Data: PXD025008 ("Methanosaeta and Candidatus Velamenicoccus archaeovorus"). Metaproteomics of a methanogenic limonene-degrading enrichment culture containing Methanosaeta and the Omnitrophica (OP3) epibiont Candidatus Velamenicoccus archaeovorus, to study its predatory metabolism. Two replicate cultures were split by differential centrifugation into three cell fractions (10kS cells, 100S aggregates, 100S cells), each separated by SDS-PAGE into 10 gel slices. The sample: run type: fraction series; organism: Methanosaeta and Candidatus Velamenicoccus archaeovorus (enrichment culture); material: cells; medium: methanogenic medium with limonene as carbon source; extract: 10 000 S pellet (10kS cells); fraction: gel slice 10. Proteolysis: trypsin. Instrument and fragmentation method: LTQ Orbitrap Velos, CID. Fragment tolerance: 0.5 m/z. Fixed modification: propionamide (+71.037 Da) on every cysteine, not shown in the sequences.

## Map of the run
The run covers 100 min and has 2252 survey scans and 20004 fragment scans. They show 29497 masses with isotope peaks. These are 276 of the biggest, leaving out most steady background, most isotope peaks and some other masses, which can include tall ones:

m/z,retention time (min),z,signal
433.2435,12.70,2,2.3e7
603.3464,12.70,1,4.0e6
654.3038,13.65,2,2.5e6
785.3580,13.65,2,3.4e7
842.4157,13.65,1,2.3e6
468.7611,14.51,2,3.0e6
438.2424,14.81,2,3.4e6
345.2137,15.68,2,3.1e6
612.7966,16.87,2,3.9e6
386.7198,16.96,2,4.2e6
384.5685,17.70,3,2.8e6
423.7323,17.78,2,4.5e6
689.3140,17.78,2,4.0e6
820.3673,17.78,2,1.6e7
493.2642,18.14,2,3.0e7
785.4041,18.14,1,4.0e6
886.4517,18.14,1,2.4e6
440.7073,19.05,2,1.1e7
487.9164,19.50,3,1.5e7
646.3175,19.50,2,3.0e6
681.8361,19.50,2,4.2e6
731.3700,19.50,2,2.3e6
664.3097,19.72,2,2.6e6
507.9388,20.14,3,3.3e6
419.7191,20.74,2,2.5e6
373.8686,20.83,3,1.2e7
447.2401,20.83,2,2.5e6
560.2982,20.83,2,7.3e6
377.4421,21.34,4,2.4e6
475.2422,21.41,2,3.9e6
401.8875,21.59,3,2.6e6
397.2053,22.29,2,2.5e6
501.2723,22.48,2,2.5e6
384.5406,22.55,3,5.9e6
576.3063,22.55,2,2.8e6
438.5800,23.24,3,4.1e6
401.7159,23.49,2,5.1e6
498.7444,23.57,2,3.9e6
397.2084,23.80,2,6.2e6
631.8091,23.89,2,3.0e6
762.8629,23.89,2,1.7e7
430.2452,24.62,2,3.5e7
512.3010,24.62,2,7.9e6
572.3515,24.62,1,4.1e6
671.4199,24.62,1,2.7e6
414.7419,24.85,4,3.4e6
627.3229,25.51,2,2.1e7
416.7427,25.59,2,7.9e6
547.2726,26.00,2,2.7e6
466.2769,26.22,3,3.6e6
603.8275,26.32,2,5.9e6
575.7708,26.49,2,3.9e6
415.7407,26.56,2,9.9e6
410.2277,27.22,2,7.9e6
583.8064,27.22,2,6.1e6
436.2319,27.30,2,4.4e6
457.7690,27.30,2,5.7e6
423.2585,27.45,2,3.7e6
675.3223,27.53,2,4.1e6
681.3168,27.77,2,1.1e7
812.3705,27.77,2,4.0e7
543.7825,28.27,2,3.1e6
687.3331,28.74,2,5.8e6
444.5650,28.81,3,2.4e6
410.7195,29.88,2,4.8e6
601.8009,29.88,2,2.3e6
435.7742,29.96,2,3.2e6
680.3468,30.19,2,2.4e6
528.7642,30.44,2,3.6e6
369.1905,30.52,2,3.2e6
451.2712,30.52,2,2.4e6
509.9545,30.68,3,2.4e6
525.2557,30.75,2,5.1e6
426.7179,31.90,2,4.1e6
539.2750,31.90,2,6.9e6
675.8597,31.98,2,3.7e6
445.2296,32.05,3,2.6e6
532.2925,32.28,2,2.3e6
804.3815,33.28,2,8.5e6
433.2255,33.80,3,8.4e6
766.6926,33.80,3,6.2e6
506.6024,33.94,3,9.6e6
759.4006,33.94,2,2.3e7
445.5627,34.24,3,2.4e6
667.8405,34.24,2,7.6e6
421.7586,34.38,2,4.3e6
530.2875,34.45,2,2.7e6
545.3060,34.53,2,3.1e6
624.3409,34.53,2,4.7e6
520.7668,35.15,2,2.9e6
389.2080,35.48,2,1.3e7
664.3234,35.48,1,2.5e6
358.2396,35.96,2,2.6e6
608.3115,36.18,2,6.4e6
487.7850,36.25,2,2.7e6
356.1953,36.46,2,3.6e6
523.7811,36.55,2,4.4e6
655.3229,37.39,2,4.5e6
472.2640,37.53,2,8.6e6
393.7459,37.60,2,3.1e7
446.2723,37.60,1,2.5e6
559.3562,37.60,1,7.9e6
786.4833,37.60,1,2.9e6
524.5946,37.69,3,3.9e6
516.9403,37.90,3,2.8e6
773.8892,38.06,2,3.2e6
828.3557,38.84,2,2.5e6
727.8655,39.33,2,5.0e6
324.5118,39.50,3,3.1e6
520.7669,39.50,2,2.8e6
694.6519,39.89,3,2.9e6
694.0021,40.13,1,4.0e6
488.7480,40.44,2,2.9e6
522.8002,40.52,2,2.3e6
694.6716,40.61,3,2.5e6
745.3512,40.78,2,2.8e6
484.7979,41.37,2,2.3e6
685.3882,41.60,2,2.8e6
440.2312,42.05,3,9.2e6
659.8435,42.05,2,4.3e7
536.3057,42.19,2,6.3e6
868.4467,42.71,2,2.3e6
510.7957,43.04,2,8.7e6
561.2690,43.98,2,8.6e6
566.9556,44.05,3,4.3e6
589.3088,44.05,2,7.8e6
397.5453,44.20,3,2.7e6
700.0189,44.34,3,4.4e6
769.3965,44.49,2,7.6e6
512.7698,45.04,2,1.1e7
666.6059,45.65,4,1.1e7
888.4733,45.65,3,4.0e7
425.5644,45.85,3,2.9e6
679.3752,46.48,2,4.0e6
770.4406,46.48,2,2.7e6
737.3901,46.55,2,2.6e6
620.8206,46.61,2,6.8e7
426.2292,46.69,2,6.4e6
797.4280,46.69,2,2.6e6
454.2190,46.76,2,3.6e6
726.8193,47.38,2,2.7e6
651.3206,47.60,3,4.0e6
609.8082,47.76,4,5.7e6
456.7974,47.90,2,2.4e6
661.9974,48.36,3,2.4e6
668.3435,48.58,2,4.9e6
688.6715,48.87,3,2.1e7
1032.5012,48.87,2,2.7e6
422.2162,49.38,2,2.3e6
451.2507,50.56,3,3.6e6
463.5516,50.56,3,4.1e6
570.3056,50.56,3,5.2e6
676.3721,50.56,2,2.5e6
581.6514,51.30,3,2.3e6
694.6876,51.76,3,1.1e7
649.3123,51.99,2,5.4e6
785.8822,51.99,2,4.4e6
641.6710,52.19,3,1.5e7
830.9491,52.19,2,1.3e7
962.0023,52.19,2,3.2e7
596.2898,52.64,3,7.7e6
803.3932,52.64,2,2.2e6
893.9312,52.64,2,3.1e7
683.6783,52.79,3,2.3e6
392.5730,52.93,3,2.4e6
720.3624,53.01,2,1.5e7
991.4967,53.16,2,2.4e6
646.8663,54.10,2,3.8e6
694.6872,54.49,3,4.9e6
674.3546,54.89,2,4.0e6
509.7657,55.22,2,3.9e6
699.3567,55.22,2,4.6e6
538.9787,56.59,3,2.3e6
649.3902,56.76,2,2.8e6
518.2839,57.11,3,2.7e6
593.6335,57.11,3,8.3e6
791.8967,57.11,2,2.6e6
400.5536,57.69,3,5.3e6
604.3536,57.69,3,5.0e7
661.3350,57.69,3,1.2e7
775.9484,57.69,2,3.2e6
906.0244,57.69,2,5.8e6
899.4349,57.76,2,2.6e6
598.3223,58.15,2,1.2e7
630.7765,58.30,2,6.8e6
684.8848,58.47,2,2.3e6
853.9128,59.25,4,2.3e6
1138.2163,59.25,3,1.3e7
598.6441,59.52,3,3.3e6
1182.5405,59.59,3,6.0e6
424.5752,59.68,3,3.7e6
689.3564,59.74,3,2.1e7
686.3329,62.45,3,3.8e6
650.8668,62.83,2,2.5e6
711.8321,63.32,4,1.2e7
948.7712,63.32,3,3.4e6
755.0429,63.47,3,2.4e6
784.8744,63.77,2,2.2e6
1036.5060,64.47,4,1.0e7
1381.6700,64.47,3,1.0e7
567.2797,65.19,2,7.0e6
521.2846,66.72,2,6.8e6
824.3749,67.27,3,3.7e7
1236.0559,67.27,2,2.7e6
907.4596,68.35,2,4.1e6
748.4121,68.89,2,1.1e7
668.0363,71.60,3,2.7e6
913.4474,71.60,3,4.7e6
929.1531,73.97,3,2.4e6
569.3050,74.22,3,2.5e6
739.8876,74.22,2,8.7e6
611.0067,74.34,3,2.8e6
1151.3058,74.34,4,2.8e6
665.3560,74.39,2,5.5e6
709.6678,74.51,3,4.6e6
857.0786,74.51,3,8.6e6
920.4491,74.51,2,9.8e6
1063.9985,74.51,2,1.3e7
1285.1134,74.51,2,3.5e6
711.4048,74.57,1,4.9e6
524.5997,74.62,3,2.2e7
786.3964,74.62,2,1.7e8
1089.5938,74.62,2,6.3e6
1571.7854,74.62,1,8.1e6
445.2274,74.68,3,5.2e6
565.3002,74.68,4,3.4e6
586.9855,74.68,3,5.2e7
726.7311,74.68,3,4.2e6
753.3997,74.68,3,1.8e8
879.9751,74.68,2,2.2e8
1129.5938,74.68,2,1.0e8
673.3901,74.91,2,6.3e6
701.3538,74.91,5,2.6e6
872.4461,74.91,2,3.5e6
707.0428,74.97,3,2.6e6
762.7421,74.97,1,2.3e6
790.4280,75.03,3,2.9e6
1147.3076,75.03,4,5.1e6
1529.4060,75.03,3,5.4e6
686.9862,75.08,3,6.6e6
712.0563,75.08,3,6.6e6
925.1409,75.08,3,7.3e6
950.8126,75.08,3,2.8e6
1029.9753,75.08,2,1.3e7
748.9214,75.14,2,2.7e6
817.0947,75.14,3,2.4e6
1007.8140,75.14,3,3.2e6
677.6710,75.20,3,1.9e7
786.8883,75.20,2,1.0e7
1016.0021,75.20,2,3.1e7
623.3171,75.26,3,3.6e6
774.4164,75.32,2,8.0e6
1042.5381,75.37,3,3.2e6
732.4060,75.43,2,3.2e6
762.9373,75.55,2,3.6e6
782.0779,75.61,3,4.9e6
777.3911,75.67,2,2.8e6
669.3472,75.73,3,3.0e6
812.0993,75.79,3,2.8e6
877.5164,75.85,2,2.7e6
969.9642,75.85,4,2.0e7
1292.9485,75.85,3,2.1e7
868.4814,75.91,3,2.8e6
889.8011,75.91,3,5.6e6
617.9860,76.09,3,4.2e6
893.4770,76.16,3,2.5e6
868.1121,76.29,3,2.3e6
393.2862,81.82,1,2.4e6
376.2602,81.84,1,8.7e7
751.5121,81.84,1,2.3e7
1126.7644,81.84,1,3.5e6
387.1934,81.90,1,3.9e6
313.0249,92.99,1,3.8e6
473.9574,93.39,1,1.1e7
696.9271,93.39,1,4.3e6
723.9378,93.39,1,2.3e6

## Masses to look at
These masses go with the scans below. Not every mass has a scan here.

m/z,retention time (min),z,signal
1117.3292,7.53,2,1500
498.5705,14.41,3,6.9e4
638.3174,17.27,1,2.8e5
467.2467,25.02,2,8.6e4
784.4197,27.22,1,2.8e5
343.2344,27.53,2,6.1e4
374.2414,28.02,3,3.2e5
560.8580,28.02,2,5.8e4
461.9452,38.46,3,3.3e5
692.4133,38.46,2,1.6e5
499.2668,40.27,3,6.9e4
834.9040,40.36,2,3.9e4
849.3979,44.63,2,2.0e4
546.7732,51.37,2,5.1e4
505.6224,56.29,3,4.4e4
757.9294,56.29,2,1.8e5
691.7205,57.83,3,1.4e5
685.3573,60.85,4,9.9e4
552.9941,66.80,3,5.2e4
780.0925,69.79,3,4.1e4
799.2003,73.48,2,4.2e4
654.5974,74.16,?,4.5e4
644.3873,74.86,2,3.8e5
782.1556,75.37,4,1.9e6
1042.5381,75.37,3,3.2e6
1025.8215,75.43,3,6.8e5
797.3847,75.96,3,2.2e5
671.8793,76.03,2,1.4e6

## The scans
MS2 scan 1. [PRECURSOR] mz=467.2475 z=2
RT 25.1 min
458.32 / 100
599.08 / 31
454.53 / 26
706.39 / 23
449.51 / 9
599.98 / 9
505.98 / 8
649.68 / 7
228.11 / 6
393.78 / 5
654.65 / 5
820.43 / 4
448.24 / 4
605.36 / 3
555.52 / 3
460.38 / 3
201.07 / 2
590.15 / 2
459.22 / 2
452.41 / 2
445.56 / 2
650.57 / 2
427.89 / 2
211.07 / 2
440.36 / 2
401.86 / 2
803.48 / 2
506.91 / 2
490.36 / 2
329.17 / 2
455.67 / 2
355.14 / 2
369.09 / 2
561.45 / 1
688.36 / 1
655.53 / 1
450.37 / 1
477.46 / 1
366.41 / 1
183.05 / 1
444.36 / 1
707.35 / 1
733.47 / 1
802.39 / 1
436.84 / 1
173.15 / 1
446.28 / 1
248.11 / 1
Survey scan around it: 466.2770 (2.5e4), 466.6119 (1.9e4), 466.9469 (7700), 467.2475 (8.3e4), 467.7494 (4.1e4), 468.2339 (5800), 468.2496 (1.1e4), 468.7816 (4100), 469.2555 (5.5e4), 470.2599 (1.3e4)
Peak assignments:
228.11  b2
458.32  parent-H2O²⁺
605.36  y5
706.39  y6
707.35  y6 iso1
820.43  y7
Best hit: LNTDELTK (confidence 98%)

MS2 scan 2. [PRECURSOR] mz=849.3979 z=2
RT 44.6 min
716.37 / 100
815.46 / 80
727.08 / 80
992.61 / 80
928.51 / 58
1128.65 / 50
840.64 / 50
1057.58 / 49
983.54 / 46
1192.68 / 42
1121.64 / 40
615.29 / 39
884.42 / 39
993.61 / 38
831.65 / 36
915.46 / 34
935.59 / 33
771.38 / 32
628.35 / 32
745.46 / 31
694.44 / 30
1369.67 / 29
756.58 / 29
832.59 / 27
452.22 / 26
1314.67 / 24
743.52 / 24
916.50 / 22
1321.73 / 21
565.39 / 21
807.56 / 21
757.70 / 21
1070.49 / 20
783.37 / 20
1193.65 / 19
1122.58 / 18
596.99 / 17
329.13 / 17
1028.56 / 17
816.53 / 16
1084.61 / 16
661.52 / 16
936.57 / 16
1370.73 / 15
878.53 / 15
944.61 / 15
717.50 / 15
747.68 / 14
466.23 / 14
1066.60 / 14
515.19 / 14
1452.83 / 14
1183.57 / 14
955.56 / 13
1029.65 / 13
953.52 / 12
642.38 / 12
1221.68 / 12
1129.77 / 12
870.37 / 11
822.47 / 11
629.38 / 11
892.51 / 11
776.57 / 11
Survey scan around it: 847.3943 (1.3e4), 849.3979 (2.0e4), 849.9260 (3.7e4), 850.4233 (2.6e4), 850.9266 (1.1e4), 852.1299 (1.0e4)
Peak assignments:
329.13  y3
515.19  y4 or b6-H2O
628.35  y5
629.38  y5 iso1
642.38  a7
743.52  y6
756.58  y14²⁺
783.37  b8
822.47  b9-H2O
840.64  parent-H2O²⁺
915.46  y8
916.50  y8 iso1
955.56  b10
1028.56  y9
1029.65  y9 iso1
1070.49  b11
1183.57  b12
1369.67  b13
1370.73  b13 iso1
Best hit: GETSGTHLGDDIWPGR (confidence 90%)

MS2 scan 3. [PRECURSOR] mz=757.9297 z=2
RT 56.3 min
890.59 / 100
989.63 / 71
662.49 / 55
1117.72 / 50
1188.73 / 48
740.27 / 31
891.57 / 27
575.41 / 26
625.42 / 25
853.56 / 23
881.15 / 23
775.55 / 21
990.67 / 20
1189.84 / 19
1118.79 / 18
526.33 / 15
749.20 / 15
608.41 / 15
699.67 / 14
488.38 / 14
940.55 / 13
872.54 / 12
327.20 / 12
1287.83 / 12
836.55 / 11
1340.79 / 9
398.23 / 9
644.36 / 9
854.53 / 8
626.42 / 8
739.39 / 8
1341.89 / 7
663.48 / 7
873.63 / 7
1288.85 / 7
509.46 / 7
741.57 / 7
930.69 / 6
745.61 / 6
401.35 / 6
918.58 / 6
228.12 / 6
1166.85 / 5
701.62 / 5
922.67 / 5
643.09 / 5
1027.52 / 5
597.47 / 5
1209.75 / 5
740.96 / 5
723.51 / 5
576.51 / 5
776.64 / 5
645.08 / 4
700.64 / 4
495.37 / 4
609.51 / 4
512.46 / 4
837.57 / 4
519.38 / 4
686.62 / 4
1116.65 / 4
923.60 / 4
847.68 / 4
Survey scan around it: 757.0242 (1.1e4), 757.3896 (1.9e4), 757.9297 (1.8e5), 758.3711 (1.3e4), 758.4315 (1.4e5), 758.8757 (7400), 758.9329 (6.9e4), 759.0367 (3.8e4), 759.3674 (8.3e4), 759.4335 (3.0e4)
Peak assignments:
228.12  b2
327.20  b3
398.23  b4
401.35  y3
488.38  y4
495.37  y9²⁺
509.46  b5-NH3
526.33  b5
575.41  y5
576.51  y5 iso1
597.47  a6
608.41  b6-NH3
609.51  b6-NH3 iso1
625.42  b6
626.42  b6 iso1
644.36  y12²⁺ or y6-H2O
662.49  y6
663.48  y6 iso1
701.62  y13²⁺
723.51  b7-NH3
740.27  b7
749.20  parent-H2O²⁺
775.55  y7
776.64  y7 iso1
836.55  b8-NH3
837.57  b8-NH3 iso1
853.56  b8
854.53  b8 iso1
872.54  y8-H2O
873.63  y8-H2O iso1
890.59  y8
891.57  y8 iso1
922.67  b9-H2O
940.55  b9
989.63  y9
990.67  y9 iso1
1027.52  b10
1117.72  y10
1118.79  y10 iso1
1188.73  y11
1189.84  y11 iso1
1209.75  b12-H2O
1287.83  y12
1288.85  y12 iso1
1340.79  b13
1341.89  b13 iso1
Best hit: INVAQVDISSSLIR (confidence 99%)

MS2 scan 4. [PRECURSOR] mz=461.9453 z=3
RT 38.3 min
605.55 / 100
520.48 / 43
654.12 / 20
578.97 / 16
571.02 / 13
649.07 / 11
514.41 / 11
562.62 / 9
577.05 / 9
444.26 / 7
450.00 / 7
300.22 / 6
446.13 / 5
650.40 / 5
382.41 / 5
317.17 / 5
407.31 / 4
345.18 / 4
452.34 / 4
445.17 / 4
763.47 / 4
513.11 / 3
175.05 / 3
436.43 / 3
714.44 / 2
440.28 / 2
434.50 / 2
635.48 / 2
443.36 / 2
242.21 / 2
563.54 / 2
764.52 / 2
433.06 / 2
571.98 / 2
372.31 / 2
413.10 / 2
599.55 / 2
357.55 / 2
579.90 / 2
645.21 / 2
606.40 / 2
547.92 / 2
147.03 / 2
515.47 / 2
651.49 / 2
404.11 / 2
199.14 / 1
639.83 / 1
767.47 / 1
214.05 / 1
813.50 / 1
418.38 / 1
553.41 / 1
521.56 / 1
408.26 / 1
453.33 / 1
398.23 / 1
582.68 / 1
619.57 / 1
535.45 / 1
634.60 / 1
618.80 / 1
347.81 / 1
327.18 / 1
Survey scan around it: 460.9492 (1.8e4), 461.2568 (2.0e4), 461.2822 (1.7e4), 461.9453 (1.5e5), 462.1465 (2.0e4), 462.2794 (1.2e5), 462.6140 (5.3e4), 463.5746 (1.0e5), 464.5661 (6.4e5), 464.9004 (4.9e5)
Peak assignments:
175.05  b2
300.22  y5²⁺
317.17  a4
345.18  b4
407.31  y7²⁺
440.28  b5-H2O
520.48  y9²⁺
577.05  y10²⁺
605.55  y11²⁺
649.07  y12²⁺
714.44  y6
Best hit: SSGILIVDVKPQK (confidence 99%)

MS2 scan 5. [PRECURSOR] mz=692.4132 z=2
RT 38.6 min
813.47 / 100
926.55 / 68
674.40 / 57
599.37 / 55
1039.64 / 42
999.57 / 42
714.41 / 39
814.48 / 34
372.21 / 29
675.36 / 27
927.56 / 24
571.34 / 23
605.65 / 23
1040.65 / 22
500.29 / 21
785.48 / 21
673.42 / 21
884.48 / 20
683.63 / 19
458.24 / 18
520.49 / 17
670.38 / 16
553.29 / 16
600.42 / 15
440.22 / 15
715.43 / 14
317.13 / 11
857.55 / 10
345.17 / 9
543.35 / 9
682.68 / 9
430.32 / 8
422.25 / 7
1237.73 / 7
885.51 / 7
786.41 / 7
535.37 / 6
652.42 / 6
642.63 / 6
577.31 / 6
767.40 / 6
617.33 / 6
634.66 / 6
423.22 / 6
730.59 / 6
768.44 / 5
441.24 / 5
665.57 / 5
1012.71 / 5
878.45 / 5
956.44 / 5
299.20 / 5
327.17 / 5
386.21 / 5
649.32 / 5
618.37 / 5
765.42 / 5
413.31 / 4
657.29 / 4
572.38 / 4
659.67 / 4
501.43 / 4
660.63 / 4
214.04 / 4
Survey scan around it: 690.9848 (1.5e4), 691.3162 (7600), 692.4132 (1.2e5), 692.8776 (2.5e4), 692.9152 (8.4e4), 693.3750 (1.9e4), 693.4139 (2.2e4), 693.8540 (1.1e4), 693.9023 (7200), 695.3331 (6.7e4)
The same neutral mass as scan 4, at another charge and at about the same time. Recurring here: that scan's b4, y6, y9²⁺ and y11²⁺.
Peak assignments:
214.04  b3-H2O
317.13  a4
327.17  b4-H2O
345.17  b4
372.21  y3
430.32  a5
440.22  b5-H2O
458.24  b5
500.29  y4
501.43  y4 iso1
520.49  y9²⁺
543.35  a6
553.29  b6-H2O
571.34  b6
572.38  b6 iso1
599.37  y5
600.42  y5 iso1
605.65  y11²⁺
652.42  b7-H2O
670.38  b7
683.63  parent-H2O²⁺
714.41  y6
715.43  y6 iso1
767.40  b8-H2O
785.48  b8
786.41  b8 iso1
813.47  y7
814.48  y7 iso1
884.48  b9
885.51  b9 iso1
926.55  y8
927.56  y8 iso1
1012.71  b10
1039.64  y9
1040.65  y9 iso1
1237.73  b12
Best hit: SSGILIVDVKPQK (confidence 99%)

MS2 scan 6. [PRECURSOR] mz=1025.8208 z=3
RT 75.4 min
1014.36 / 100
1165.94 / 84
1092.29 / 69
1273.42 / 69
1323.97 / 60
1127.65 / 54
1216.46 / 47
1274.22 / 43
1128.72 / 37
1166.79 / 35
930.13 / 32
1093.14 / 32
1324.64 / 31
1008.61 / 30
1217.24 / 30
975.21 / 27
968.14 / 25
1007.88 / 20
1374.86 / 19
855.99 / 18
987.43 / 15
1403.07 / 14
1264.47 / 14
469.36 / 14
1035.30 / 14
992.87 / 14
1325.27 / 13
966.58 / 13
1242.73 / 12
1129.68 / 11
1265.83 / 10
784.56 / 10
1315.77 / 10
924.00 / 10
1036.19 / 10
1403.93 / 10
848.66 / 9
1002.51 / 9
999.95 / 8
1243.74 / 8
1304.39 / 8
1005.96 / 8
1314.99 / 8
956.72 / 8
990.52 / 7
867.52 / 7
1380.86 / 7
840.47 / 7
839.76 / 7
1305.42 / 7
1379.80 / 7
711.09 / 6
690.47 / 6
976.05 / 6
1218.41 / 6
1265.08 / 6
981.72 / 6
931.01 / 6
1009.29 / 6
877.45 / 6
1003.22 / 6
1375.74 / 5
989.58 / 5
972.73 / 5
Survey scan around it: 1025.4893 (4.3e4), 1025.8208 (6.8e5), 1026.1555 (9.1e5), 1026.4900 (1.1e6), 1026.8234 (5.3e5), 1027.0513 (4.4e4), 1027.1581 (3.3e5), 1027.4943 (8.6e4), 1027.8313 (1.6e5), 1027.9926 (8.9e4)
Peak assignments:
469.36  y3
784.56  y13²⁺
848.66  y14²⁺
867.52  y7
930.13  y15²⁺
975.21  b18²⁺
989.58  b10-H2O
990.52  b10-NH3
992.87  y26³⁺
1035.30  y17²⁺
1092.29  y18²⁺
1127.65  y9
1128.72  y9 iso1
1165.94  y19²⁺
1216.46  y20²⁺
1242.73  y10
1243.74  y10 iso1
1273.42  y21²⁺
1304.39  b24²⁺
1323.97  y22²⁺
1379.80  y11
1380.86  b13
1403.07  y24²⁺
Best hit: VGDGTTNTFNPLYQSTHDPYGLLDFFR (confidence 99%)

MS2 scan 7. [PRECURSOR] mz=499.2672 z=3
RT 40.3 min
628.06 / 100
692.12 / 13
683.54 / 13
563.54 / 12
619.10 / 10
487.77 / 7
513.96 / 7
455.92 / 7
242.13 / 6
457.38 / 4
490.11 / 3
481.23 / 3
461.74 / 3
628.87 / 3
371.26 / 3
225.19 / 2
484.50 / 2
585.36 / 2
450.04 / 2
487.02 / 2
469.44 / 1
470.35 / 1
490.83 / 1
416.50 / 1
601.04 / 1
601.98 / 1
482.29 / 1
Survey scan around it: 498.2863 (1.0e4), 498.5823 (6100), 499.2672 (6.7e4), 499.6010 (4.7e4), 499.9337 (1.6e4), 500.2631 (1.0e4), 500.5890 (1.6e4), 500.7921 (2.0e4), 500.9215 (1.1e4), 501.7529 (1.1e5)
Peak assignments:
225.19  b2-NH3
242.13  b2
371.26  b3
457.38  y8²⁺
513.96  y9²⁺
563.54  y10²⁺
619.10  y11-H2O²⁺
628.06  y11²⁺
692.12  y12²⁺
Best hit: IQEVLNTLEHSGR (confidence 99%)

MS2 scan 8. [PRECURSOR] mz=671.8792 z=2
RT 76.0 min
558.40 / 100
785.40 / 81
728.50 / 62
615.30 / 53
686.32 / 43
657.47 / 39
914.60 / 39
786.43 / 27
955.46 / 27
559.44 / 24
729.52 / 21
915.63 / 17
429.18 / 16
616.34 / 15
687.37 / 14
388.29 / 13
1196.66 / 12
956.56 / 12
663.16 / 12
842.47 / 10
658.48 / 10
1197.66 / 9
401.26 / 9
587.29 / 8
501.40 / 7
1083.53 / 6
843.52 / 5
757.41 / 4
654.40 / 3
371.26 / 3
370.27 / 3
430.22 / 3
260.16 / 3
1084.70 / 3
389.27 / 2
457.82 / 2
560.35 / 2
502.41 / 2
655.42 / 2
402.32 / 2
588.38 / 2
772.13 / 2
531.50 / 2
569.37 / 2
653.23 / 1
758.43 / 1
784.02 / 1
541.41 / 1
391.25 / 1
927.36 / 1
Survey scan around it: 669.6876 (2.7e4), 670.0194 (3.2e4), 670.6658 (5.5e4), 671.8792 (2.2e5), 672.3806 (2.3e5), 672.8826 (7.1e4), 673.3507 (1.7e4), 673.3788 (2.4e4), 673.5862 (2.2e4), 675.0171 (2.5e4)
Peak assignments:
260.16  y2
370.27  y4-H2O
371.26  y4-NH3
388.29  y4
389.27  y4 iso1
501.40  y5
502.41  y5 iso1
558.40  b5
559.44  b5 iso1
587.29  a6
615.30  b6 or y6
663.16  parent-H2O²⁺
728.50  y7
729.52  y7 iso1
785.40  y8
786.43  y8 iso1
842.47  b8
843.52  b8 iso1
955.46  b9
956.56  b9 iso1
1083.53  b11
1084.70  b11 iso1
1196.66  b12
1197.66  b12 iso1
Best hit: LLTDDGLNIAGIK (confidence 60%); else anything else (confidence 40%)

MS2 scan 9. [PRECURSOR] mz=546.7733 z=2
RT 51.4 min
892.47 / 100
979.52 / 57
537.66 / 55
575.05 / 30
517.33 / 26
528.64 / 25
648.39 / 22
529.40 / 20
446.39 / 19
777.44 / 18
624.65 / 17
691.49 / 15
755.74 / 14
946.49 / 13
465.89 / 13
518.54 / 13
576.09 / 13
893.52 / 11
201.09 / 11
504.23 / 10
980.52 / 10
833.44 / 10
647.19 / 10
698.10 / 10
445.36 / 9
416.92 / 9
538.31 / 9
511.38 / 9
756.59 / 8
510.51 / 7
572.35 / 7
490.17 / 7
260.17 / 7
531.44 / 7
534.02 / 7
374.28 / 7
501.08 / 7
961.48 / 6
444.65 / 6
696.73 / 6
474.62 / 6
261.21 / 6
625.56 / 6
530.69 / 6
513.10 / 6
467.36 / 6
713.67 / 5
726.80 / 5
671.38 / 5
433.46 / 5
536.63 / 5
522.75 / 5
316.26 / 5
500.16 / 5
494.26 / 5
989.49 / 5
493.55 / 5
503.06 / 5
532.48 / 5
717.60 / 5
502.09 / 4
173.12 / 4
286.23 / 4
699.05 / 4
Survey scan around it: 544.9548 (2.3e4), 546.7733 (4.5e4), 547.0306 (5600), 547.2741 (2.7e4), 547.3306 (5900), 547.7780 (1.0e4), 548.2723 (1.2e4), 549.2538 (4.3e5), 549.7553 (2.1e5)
Peak assignments:
173.12  a2
201.09  b2
260.17  y2
316.26  b3
445.36  b4
446.39  y3
517.33  y4
537.66  parent-H2O²⁺
647.19  b6
648.39  y5
777.44  y6
833.44  b7
892.47  y7
893.52  y7 iso1
946.49  b8
961.48  y8-H2O
979.52  y8
980.52  y8 iso1
Best hit: ISDEMAWLK (confidence 99%)

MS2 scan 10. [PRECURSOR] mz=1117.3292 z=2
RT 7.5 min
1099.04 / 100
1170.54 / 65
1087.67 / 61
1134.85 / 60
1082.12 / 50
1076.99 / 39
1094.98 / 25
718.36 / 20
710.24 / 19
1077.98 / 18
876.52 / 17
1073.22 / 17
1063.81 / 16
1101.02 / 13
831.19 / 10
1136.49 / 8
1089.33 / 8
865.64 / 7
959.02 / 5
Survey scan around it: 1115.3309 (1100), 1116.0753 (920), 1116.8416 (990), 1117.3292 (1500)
Peak assignments: -
Best hit: none found

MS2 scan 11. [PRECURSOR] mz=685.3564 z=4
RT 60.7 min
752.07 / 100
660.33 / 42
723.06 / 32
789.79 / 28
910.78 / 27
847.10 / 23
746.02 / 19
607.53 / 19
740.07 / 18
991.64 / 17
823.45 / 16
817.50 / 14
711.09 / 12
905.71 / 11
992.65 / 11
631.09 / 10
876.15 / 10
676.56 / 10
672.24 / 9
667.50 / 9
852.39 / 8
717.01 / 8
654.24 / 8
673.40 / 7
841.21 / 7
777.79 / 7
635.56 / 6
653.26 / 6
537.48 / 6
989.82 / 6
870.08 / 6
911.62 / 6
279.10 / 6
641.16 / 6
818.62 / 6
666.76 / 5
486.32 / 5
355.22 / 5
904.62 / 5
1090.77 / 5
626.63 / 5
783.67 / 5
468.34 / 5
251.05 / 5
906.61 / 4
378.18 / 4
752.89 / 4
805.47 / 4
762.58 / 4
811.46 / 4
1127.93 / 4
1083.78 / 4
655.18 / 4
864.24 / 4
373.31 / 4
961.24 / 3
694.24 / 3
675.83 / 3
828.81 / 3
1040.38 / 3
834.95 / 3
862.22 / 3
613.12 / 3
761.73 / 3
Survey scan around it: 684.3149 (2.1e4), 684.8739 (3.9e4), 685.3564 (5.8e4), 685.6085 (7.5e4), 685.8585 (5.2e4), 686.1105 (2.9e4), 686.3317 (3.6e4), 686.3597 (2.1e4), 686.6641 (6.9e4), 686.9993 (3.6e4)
Peak assignments:
355.22  b4-H2O
373.31  b4
468.34  b5-H2O
486.32  b5
607.53  y17³⁺
654.24  y6
655.18  y6 iso1
660.33  b7
723.06  y21³⁺
752.07  y22³⁺
789.79  y23³⁺
823.45  y24³⁺
847.10  y25³⁺
862.22  y16²⁺
876.15  y26³⁺
910.78  y17²⁺
961.24  y18²⁺
1083.78  y21²⁺
Best hit: ISATLSSTGTPSLFLHSAEAIHGDLGR (confidence 90%)

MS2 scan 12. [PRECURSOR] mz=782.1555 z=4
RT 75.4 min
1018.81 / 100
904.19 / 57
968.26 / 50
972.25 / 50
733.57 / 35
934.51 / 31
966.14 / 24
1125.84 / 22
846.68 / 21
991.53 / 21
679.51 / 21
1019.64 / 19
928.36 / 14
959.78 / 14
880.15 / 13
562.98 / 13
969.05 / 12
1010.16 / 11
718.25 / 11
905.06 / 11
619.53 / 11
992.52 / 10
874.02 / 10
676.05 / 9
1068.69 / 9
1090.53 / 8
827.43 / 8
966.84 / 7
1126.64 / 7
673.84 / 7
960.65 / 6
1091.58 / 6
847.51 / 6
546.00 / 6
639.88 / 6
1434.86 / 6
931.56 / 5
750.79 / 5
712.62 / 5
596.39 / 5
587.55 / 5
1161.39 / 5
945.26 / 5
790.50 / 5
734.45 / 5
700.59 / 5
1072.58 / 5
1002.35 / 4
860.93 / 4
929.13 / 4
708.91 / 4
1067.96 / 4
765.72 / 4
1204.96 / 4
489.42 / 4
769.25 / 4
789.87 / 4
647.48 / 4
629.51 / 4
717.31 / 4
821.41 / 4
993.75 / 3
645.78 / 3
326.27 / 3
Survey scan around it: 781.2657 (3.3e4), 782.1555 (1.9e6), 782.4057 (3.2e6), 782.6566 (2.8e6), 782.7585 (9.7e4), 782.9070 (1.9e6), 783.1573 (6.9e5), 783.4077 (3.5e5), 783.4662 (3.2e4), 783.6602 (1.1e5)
Peak assignments:
326.27  b3
562.98  y9²⁺
619.53  y10²⁺
676.05  y11²⁺
679.51  y17³⁺
708.91  b14-H2O²⁺
718.25  b7
733.57  y12²⁺
789.87  y13²⁺
846.68  y14²⁺
904.19  y15²⁺
934.51  y25³⁺
968.26  y16²⁺
972.25  y26³⁺
991.53  b10
992.52  b10 iso1
1010.16  y8 or y17-NH3²⁺
1018.81  y17²⁺
1067.96  y18²⁺
1072.58  b11-H2O
1090.53  b11
1091.58  b11 iso1
1125.84  y19²⁺
Best hit: VLLYGTASADVTQDIIDLLNNQYKQDSK (confidence 99%)

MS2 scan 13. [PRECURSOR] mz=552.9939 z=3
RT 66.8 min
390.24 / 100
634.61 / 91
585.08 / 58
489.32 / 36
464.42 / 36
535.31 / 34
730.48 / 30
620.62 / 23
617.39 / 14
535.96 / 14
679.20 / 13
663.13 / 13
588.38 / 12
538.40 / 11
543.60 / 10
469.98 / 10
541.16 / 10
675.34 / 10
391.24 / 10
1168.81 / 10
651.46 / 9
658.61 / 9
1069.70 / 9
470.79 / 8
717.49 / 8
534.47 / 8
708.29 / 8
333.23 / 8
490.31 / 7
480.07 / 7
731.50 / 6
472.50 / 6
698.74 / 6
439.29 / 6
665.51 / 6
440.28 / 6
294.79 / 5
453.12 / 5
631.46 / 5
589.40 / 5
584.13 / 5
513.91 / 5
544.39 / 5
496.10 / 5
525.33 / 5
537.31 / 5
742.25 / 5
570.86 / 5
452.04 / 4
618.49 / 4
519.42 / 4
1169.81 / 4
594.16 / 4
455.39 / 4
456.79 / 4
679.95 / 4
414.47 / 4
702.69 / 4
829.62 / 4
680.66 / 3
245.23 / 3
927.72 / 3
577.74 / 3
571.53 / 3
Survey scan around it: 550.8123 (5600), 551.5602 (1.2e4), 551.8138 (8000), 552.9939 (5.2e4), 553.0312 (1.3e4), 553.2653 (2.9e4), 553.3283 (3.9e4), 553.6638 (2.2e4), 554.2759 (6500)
Peak assignments:
294.79  y6²⁺
333.23  y3
390.24  y4
391.24  y4 iso1
414.47  b7²⁺
464.42  y9²⁺
489.32  y5
490.31  y5 iso1
513.91  y10²⁺
535.31  b9²⁺
585.08  b10²⁺
588.38  y6
589.40  y6 iso1
631.46  b5
634.61  b11²⁺
663.13  b12²⁺
717.49  y7
730.48  b6
731.50  b6 iso1
1069.70  b9
1168.81  b10
1169.81  b10 iso1
Best hit: LKLEFVPLEVVGASR (confidence 99%)

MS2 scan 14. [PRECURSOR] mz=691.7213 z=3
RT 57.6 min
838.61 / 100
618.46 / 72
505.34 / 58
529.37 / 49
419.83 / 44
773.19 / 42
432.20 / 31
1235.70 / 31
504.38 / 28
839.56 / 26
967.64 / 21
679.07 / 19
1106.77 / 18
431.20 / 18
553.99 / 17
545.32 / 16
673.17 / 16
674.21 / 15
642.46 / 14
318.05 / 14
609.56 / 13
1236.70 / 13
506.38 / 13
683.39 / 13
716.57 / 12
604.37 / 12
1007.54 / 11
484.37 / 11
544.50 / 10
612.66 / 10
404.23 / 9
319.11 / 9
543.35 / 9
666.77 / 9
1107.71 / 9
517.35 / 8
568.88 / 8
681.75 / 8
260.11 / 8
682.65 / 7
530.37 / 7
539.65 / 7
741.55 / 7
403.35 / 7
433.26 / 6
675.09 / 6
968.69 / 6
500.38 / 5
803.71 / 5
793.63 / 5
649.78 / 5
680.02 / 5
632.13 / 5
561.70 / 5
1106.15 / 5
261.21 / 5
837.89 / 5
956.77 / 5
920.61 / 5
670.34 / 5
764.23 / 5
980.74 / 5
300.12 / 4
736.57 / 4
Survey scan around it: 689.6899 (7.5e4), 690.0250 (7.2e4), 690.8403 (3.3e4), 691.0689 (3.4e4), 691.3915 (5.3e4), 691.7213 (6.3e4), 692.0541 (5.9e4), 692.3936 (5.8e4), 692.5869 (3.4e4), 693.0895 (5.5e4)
Peak assignments:
300.12  b2
419.83  y8²⁺
432.20  y4
433.26  y4 iso1
484.37  y9²⁺
504.38  b9²⁺
529.37  y5
530.37  y5 iso1
553.99  b10²⁺
609.56  b11-H2O²⁺
618.46  b11²⁺
632.13  y12-H2O²⁺
642.46  y6
666.77  b12²⁺
716.57  b13²⁺
741.55  y7
773.19  b14²⁺
838.61  y8
839.56  y8 iso1
967.64  y9
968.69  y9 iso1
1007.54  b9
1106.77  b10
1107.71  b10 iso1
1235.70  b11
1236.70  b11 iso1
Best hit: WIVAHGETLVEPVLPGTVR (confidence 99%)

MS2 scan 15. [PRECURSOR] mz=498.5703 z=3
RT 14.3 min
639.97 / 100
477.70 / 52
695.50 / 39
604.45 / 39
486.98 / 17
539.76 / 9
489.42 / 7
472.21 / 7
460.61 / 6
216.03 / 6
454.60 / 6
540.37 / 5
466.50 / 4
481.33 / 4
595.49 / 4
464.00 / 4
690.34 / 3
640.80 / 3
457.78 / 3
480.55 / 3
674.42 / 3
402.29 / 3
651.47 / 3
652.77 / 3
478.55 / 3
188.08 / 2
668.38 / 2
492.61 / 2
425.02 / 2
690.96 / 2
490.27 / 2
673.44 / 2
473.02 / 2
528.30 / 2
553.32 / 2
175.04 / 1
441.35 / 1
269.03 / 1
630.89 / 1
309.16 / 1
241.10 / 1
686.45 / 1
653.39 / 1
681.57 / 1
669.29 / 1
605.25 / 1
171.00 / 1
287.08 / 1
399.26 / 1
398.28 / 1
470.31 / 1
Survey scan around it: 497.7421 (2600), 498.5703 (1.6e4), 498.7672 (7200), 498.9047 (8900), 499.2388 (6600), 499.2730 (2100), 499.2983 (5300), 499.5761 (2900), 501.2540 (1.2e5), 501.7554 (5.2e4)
Peak assignments:
216.03  b2
402.29  y7²⁺
466.50  y8²⁺
472.21  y4-NH3
473.02  y4-NH3 iso1
489.42  y4
490.27  y4 iso1
539.76  y9²⁺
604.45  y10²⁺
639.97  y11²⁺
690.34  y12²⁺
Best hit: NTAEFQGEKNAER (confidence 99%)

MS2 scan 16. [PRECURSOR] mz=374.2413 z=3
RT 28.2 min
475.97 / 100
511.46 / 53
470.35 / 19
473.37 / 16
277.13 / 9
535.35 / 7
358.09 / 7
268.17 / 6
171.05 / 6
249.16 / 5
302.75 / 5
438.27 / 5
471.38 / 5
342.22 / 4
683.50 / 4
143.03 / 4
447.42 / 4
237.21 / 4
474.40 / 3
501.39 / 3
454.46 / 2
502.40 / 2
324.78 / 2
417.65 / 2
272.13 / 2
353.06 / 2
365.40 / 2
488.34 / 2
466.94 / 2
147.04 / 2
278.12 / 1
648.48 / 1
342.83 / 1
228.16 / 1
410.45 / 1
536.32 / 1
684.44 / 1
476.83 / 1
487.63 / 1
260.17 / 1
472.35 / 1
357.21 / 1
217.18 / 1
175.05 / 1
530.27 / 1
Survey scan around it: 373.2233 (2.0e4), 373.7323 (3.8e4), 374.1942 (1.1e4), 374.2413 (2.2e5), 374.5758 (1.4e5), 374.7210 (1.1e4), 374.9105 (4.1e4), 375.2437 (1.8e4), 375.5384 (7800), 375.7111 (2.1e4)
Peak assignments:
143.03  a2
171.05  b2
237.21  y4²⁺
268.17  b6²⁺
324.78  b7²⁺
342.22  y6²⁺
438.27  b5
447.42  y8²⁺
473.37  y4
474.40  y4 iso1
475.97  y9²⁺
511.46  y10²⁺
535.35  b6
536.32  b6 iso1
683.50  y6
684.44  y6 iso1
Best hit: VAGPIPLPTKK (confidence 99%)

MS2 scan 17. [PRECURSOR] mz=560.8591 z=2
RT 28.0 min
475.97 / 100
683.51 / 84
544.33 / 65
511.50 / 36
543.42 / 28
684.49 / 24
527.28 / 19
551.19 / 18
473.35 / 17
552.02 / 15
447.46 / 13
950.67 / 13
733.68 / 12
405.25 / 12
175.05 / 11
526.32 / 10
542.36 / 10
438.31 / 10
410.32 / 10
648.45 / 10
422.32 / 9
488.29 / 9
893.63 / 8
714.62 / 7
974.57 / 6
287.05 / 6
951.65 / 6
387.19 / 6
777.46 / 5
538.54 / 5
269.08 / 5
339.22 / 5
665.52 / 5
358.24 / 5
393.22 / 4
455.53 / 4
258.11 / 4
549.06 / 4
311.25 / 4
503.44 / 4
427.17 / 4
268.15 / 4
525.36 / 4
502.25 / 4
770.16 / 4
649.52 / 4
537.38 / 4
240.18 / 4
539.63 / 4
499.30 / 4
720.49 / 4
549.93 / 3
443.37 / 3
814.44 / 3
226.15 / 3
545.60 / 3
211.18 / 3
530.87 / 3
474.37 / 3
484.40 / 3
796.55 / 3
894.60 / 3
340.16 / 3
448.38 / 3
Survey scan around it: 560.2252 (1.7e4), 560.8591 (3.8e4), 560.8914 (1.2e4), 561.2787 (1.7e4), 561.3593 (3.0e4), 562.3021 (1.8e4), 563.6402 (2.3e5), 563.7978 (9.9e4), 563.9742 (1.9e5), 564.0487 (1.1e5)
The same neutral mass as scan 16, at another charge and at about the same time. Shared peaks include scan 16's b5, y4, y6, y8²⁺, y9²⁺ and y10²⁺.
Peak assignments:
358.24  y3-H2O
410.32  a5
438.31  b5
447.46  y8²⁺
473.35  y4
474.37  y4 iso1
475.97  y9²⁺
511.50  y10²⁺
648.45  b7
649.52  b7 iso1
665.52  y6-H2O
683.51  y6
684.49  y6 iso1
796.55  y7
893.63  y8
894.60  y8 iso1
950.67  y9
951.65  y9 iso1
974.57  b10
Best hit: VAGPIPLPTKK (confidence 99%)

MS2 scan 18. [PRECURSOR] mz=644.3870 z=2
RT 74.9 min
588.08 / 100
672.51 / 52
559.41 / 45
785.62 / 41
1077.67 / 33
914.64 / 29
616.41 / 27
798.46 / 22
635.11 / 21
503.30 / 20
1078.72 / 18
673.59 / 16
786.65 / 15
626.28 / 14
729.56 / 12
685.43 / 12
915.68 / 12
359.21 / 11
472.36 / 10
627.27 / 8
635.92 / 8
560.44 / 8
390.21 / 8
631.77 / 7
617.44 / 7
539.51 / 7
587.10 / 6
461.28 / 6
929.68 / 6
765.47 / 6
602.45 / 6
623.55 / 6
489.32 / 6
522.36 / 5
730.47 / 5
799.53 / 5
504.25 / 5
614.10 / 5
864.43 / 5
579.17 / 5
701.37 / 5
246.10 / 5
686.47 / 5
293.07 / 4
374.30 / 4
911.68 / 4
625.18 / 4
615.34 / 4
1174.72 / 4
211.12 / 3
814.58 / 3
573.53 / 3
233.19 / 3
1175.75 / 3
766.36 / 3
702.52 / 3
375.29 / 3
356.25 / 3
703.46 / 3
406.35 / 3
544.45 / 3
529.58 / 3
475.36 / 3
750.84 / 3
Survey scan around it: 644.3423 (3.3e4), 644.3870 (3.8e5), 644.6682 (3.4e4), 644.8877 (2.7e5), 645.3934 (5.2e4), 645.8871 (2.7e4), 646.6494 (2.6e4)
Peak assignments:
211.12  b2
246.10  y2
356.25  b3-H2O
359.21  y3
374.30  b3
472.36  y4
475.36  a4
503.30  b4
504.25  b4 iso1
539.51  y9²⁺
559.41  y5
560.44  y5 iso1
588.08  y10²⁺
616.41  b5
617.44  b5 iso1
672.51  y6
673.59  y6 iso1
729.56  b6
730.47  b6 iso1
785.62  y7
786.65  y7 iso1
798.46  b7-H2O
799.53  b7-H2O iso1
911.68  b8-H2O
914.64  y8
915.68  y8 iso1
929.68  b8
1077.67  y9
1078.72  y9 iso1
1174.72  y10
1175.75  y10 iso1
Best hit: LPYEILSLLAR (confidence 99%)

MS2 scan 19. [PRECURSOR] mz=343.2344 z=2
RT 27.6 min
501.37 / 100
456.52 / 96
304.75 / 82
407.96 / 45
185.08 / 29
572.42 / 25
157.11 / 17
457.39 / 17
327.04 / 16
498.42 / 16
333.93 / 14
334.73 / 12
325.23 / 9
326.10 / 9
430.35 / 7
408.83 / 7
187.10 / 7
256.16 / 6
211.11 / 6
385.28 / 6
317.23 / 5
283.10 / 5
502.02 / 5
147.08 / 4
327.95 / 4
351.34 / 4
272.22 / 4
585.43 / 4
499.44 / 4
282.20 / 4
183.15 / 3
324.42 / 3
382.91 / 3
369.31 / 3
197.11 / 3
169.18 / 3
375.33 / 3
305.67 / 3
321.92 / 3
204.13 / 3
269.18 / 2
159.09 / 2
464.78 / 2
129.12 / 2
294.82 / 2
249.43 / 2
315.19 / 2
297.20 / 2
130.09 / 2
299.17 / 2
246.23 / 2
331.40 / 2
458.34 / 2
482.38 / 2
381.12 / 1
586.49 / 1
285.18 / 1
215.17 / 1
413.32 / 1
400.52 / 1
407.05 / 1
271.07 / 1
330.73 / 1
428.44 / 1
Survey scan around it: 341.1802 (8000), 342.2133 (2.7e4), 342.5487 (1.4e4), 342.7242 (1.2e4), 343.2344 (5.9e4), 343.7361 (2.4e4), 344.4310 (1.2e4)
Peak assignments:
129.12  y1-H2O
147.08  y1
157.11  a2
185.08  b2
187.10  y2-NH3
204.13  y2
256.16  b3
317.23  y3
351.34  b4-H2O
369.31  b4
430.35  y4
501.37  y5
572.42  y6
Best hit: LAALIGK (confidence 85%); else IAALLGK (confidence 15%)

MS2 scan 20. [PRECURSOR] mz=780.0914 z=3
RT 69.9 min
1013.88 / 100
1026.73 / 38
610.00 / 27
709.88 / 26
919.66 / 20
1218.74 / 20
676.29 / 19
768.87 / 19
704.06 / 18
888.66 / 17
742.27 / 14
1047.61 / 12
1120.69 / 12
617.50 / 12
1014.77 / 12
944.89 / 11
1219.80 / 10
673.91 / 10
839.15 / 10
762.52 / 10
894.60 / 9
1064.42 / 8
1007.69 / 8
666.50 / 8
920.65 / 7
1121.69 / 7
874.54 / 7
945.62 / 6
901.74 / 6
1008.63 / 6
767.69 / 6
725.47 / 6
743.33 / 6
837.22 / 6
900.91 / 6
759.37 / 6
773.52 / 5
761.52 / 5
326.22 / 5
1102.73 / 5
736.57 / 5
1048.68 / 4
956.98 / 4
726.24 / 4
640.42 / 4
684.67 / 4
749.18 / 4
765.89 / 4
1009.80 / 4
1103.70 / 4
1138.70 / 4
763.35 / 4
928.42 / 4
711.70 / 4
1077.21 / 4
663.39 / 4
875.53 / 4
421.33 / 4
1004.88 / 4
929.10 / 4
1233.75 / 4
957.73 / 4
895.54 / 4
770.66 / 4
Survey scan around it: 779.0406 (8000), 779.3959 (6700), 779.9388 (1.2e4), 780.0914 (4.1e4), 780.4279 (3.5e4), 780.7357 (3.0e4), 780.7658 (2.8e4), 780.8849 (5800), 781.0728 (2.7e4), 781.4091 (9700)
Peak assignments:
617.50  y5
676.29  y17³⁺
709.88  y18³⁺
742.27  y19³⁺
761.52  b7-H2O
762.52  b7-NH3 or y6-H2O
837.22  y14²⁺
894.60  b8
895.54  b8 iso1
1007.69  b9
1013.88  y17²⁺
1064.42  y18²⁺
1102.73  b10-H2O
1120.69  b10
1218.74  y10
1219.80  y10 iso1
Best hit: NPTPQQIDILPLDIYINDKK (confidence 99%)

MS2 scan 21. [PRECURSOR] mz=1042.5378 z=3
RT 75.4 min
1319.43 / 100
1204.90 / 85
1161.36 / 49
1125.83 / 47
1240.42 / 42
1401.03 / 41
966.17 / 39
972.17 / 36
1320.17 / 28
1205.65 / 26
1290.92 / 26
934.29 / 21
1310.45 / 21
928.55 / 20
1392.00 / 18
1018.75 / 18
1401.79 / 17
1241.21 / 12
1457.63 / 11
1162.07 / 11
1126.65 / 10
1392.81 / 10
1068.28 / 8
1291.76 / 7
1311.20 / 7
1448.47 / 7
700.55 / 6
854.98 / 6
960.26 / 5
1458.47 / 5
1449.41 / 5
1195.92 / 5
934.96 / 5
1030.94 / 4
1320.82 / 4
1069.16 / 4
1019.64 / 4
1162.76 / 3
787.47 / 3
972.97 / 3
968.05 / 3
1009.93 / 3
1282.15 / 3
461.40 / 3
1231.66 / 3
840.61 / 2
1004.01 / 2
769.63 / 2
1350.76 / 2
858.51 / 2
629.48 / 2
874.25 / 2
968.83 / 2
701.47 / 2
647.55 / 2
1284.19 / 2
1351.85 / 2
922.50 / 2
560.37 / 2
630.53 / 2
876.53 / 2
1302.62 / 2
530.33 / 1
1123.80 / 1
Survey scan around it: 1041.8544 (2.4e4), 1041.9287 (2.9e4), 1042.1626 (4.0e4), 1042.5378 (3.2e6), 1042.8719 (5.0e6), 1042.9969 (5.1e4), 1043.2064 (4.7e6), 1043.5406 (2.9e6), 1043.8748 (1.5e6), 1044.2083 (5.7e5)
Same neutral mass as scan 12, in a different charge state and at about the same time. Recurring here: that scan's y16²⁺, y17²⁺, y18²⁺, y19²⁺, y25³⁺ and y26³⁺.
Peak assignments:
461.40  a4
700.55  b7-H2O
701.47  b7-H2O iso1
787.47  b8-H2O
858.51  b9-H2O
876.53  b9
934.29  y25³⁺
968.05  y16²⁺
972.17  y26³⁺
1018.75  y17²⁺
1068.28  y18²⁺
1125.83  y19²⁺
1161.36  y20²⁺
1204.90  y21²⁺
1240.42  y22²⁺
1290.92  y23²⁺
1310.45  y24-H2O²⁺ or y24-NH3²⁺
1319.43  y24²⁺
1350.76  y11
1351.85  y11 iso1
1392.00  y25-H2O²⁺ or y25-NH3²⁺
1401.03  y25²⁺
1457.63  y26²⁺
Best hit: VLLYGTASADVTQDIIDLLNNQYKQDSK (confidence 90%)

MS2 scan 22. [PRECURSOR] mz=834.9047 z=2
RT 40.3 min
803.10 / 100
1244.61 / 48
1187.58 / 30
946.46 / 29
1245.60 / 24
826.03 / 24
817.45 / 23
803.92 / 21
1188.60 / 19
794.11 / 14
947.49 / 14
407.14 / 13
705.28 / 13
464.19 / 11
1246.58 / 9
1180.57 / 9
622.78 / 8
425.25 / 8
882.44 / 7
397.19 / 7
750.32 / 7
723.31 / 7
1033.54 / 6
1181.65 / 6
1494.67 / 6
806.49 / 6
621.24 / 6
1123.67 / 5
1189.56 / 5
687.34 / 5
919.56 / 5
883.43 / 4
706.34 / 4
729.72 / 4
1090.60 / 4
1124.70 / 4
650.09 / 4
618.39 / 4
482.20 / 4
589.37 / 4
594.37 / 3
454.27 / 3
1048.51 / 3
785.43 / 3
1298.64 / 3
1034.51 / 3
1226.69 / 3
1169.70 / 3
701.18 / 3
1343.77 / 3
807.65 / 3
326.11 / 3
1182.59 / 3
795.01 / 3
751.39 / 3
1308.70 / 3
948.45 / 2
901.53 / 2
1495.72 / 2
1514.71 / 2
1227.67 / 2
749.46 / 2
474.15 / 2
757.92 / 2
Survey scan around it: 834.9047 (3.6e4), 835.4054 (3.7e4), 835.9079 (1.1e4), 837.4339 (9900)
Peak assignments:
326.11  b5
397.19  a6
407.14  b6-H2O
425.25  b6
454.27  a7
464.19  b7-H2O
474.15  y4
482.20  b7
594.37  y11²⁺
618.39  b9-H2O
621.24  y5
622.78  y12²⁺
705.28  b10-H2O
706.34  b10-H2O iso1
723.31  b10
750.32  y6
751.39  y6 iso1
757.92  y16²⁺
806.49  y17²⁺
826.03  parent-H2O²⁺
901.53  b12-H2O
919.56  b12
946.46  y8
947.49  y8 iso1
1033.54  y9
1034.51  y9 iso1
1048.51  b13
1090.60  y10
1187.58  y11
1188.60  y11 iso1
1244.61  y12
1245.60  y12 iso1
1308.70  b15
1343.77  y13
1494.67  b17
1495.72  b17 iso1
1514.71  y16
Best hit: GPGGGVGPGSPVEM(+15.99)LADR (confidence 99%)

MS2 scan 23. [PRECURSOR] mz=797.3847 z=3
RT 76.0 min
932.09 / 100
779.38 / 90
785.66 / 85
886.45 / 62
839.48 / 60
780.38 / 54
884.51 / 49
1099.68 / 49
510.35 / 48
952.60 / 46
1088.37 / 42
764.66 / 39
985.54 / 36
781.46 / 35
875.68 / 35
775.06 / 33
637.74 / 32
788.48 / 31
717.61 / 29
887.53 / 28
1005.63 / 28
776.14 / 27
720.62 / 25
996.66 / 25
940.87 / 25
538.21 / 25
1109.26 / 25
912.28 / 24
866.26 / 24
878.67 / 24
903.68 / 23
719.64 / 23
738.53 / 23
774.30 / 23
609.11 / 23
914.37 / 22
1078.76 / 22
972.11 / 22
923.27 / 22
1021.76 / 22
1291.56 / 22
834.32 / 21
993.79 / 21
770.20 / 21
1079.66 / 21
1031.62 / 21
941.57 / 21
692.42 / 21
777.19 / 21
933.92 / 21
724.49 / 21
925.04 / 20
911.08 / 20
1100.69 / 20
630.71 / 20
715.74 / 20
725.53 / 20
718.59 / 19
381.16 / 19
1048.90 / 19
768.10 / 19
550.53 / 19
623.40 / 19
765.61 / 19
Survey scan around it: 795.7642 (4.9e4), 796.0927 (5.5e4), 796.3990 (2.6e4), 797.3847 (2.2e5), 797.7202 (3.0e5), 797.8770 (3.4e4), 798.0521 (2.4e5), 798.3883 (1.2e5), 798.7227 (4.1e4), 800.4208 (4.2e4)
Peak assignments:
381.16  y3
510.35  y4
550.53  y9²⁺
623.40  y5
692.42  b6
724.49  y6
779.38  y13²⁺
834.32  b8 or b15²⁺
839.48  y7
875.68  b16-H2O²⁺
884.51  b16²⁺
932.09  b17-H2O²⁺
952.60  y8
996.66  b18-H2O²⁺
1005.63  b18²⁺
1088.37  y19²⁺
1099.68  y9
1100.69  y9 iso1
1291.56  b12
Best hit: NTDVDFAAQESLFLDTLESFK (confidence 99%)

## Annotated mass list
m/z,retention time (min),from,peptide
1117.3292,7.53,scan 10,not assigned
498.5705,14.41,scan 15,NTAEFQGEKNAER
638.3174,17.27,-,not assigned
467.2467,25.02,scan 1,LNTDELTK
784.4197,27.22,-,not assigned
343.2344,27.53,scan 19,LAALIGK
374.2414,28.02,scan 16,VAGPIPLPTKK
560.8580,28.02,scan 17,VAGPIPLPTKK
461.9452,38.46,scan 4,SSGILIVDVKPQK
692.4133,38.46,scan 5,SSGILIVDVKPQK
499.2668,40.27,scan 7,IQEVLNTLEHSGR
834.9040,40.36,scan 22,GPGGGVGPGSPVEM(+15.99)LADR
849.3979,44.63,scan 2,GETSGTHLGDDIWPGR
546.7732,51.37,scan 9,ISDEMAWLK
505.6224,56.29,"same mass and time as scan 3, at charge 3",INVAQVDISSSLIR
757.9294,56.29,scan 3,INVAQVDISSSLIR
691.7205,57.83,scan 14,WIVAHGETLVEPVLPGTVR
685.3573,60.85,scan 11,ISATLSSTGTPSLFLHSAEAIHGDLGR
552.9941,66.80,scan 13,LKLEFVPLEVVGASR
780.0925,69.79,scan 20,NPTPQQIDILPLDIYINDKK
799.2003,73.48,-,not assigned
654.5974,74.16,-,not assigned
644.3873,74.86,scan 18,LPYEILSLLAR
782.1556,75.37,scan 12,VLLYGTASADVTQDIIDLLNNQYKQDSK
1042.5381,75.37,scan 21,VLLYGTASADVTQDIIDLLNNQYKQDSK
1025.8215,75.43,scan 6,VGDGTTNTFNPLYQSTHDPYGLLDFFR
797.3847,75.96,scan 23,NTDVDFAAQESLFLDTLESFK
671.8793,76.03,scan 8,LLTDDGLNIAGIK (uncertain)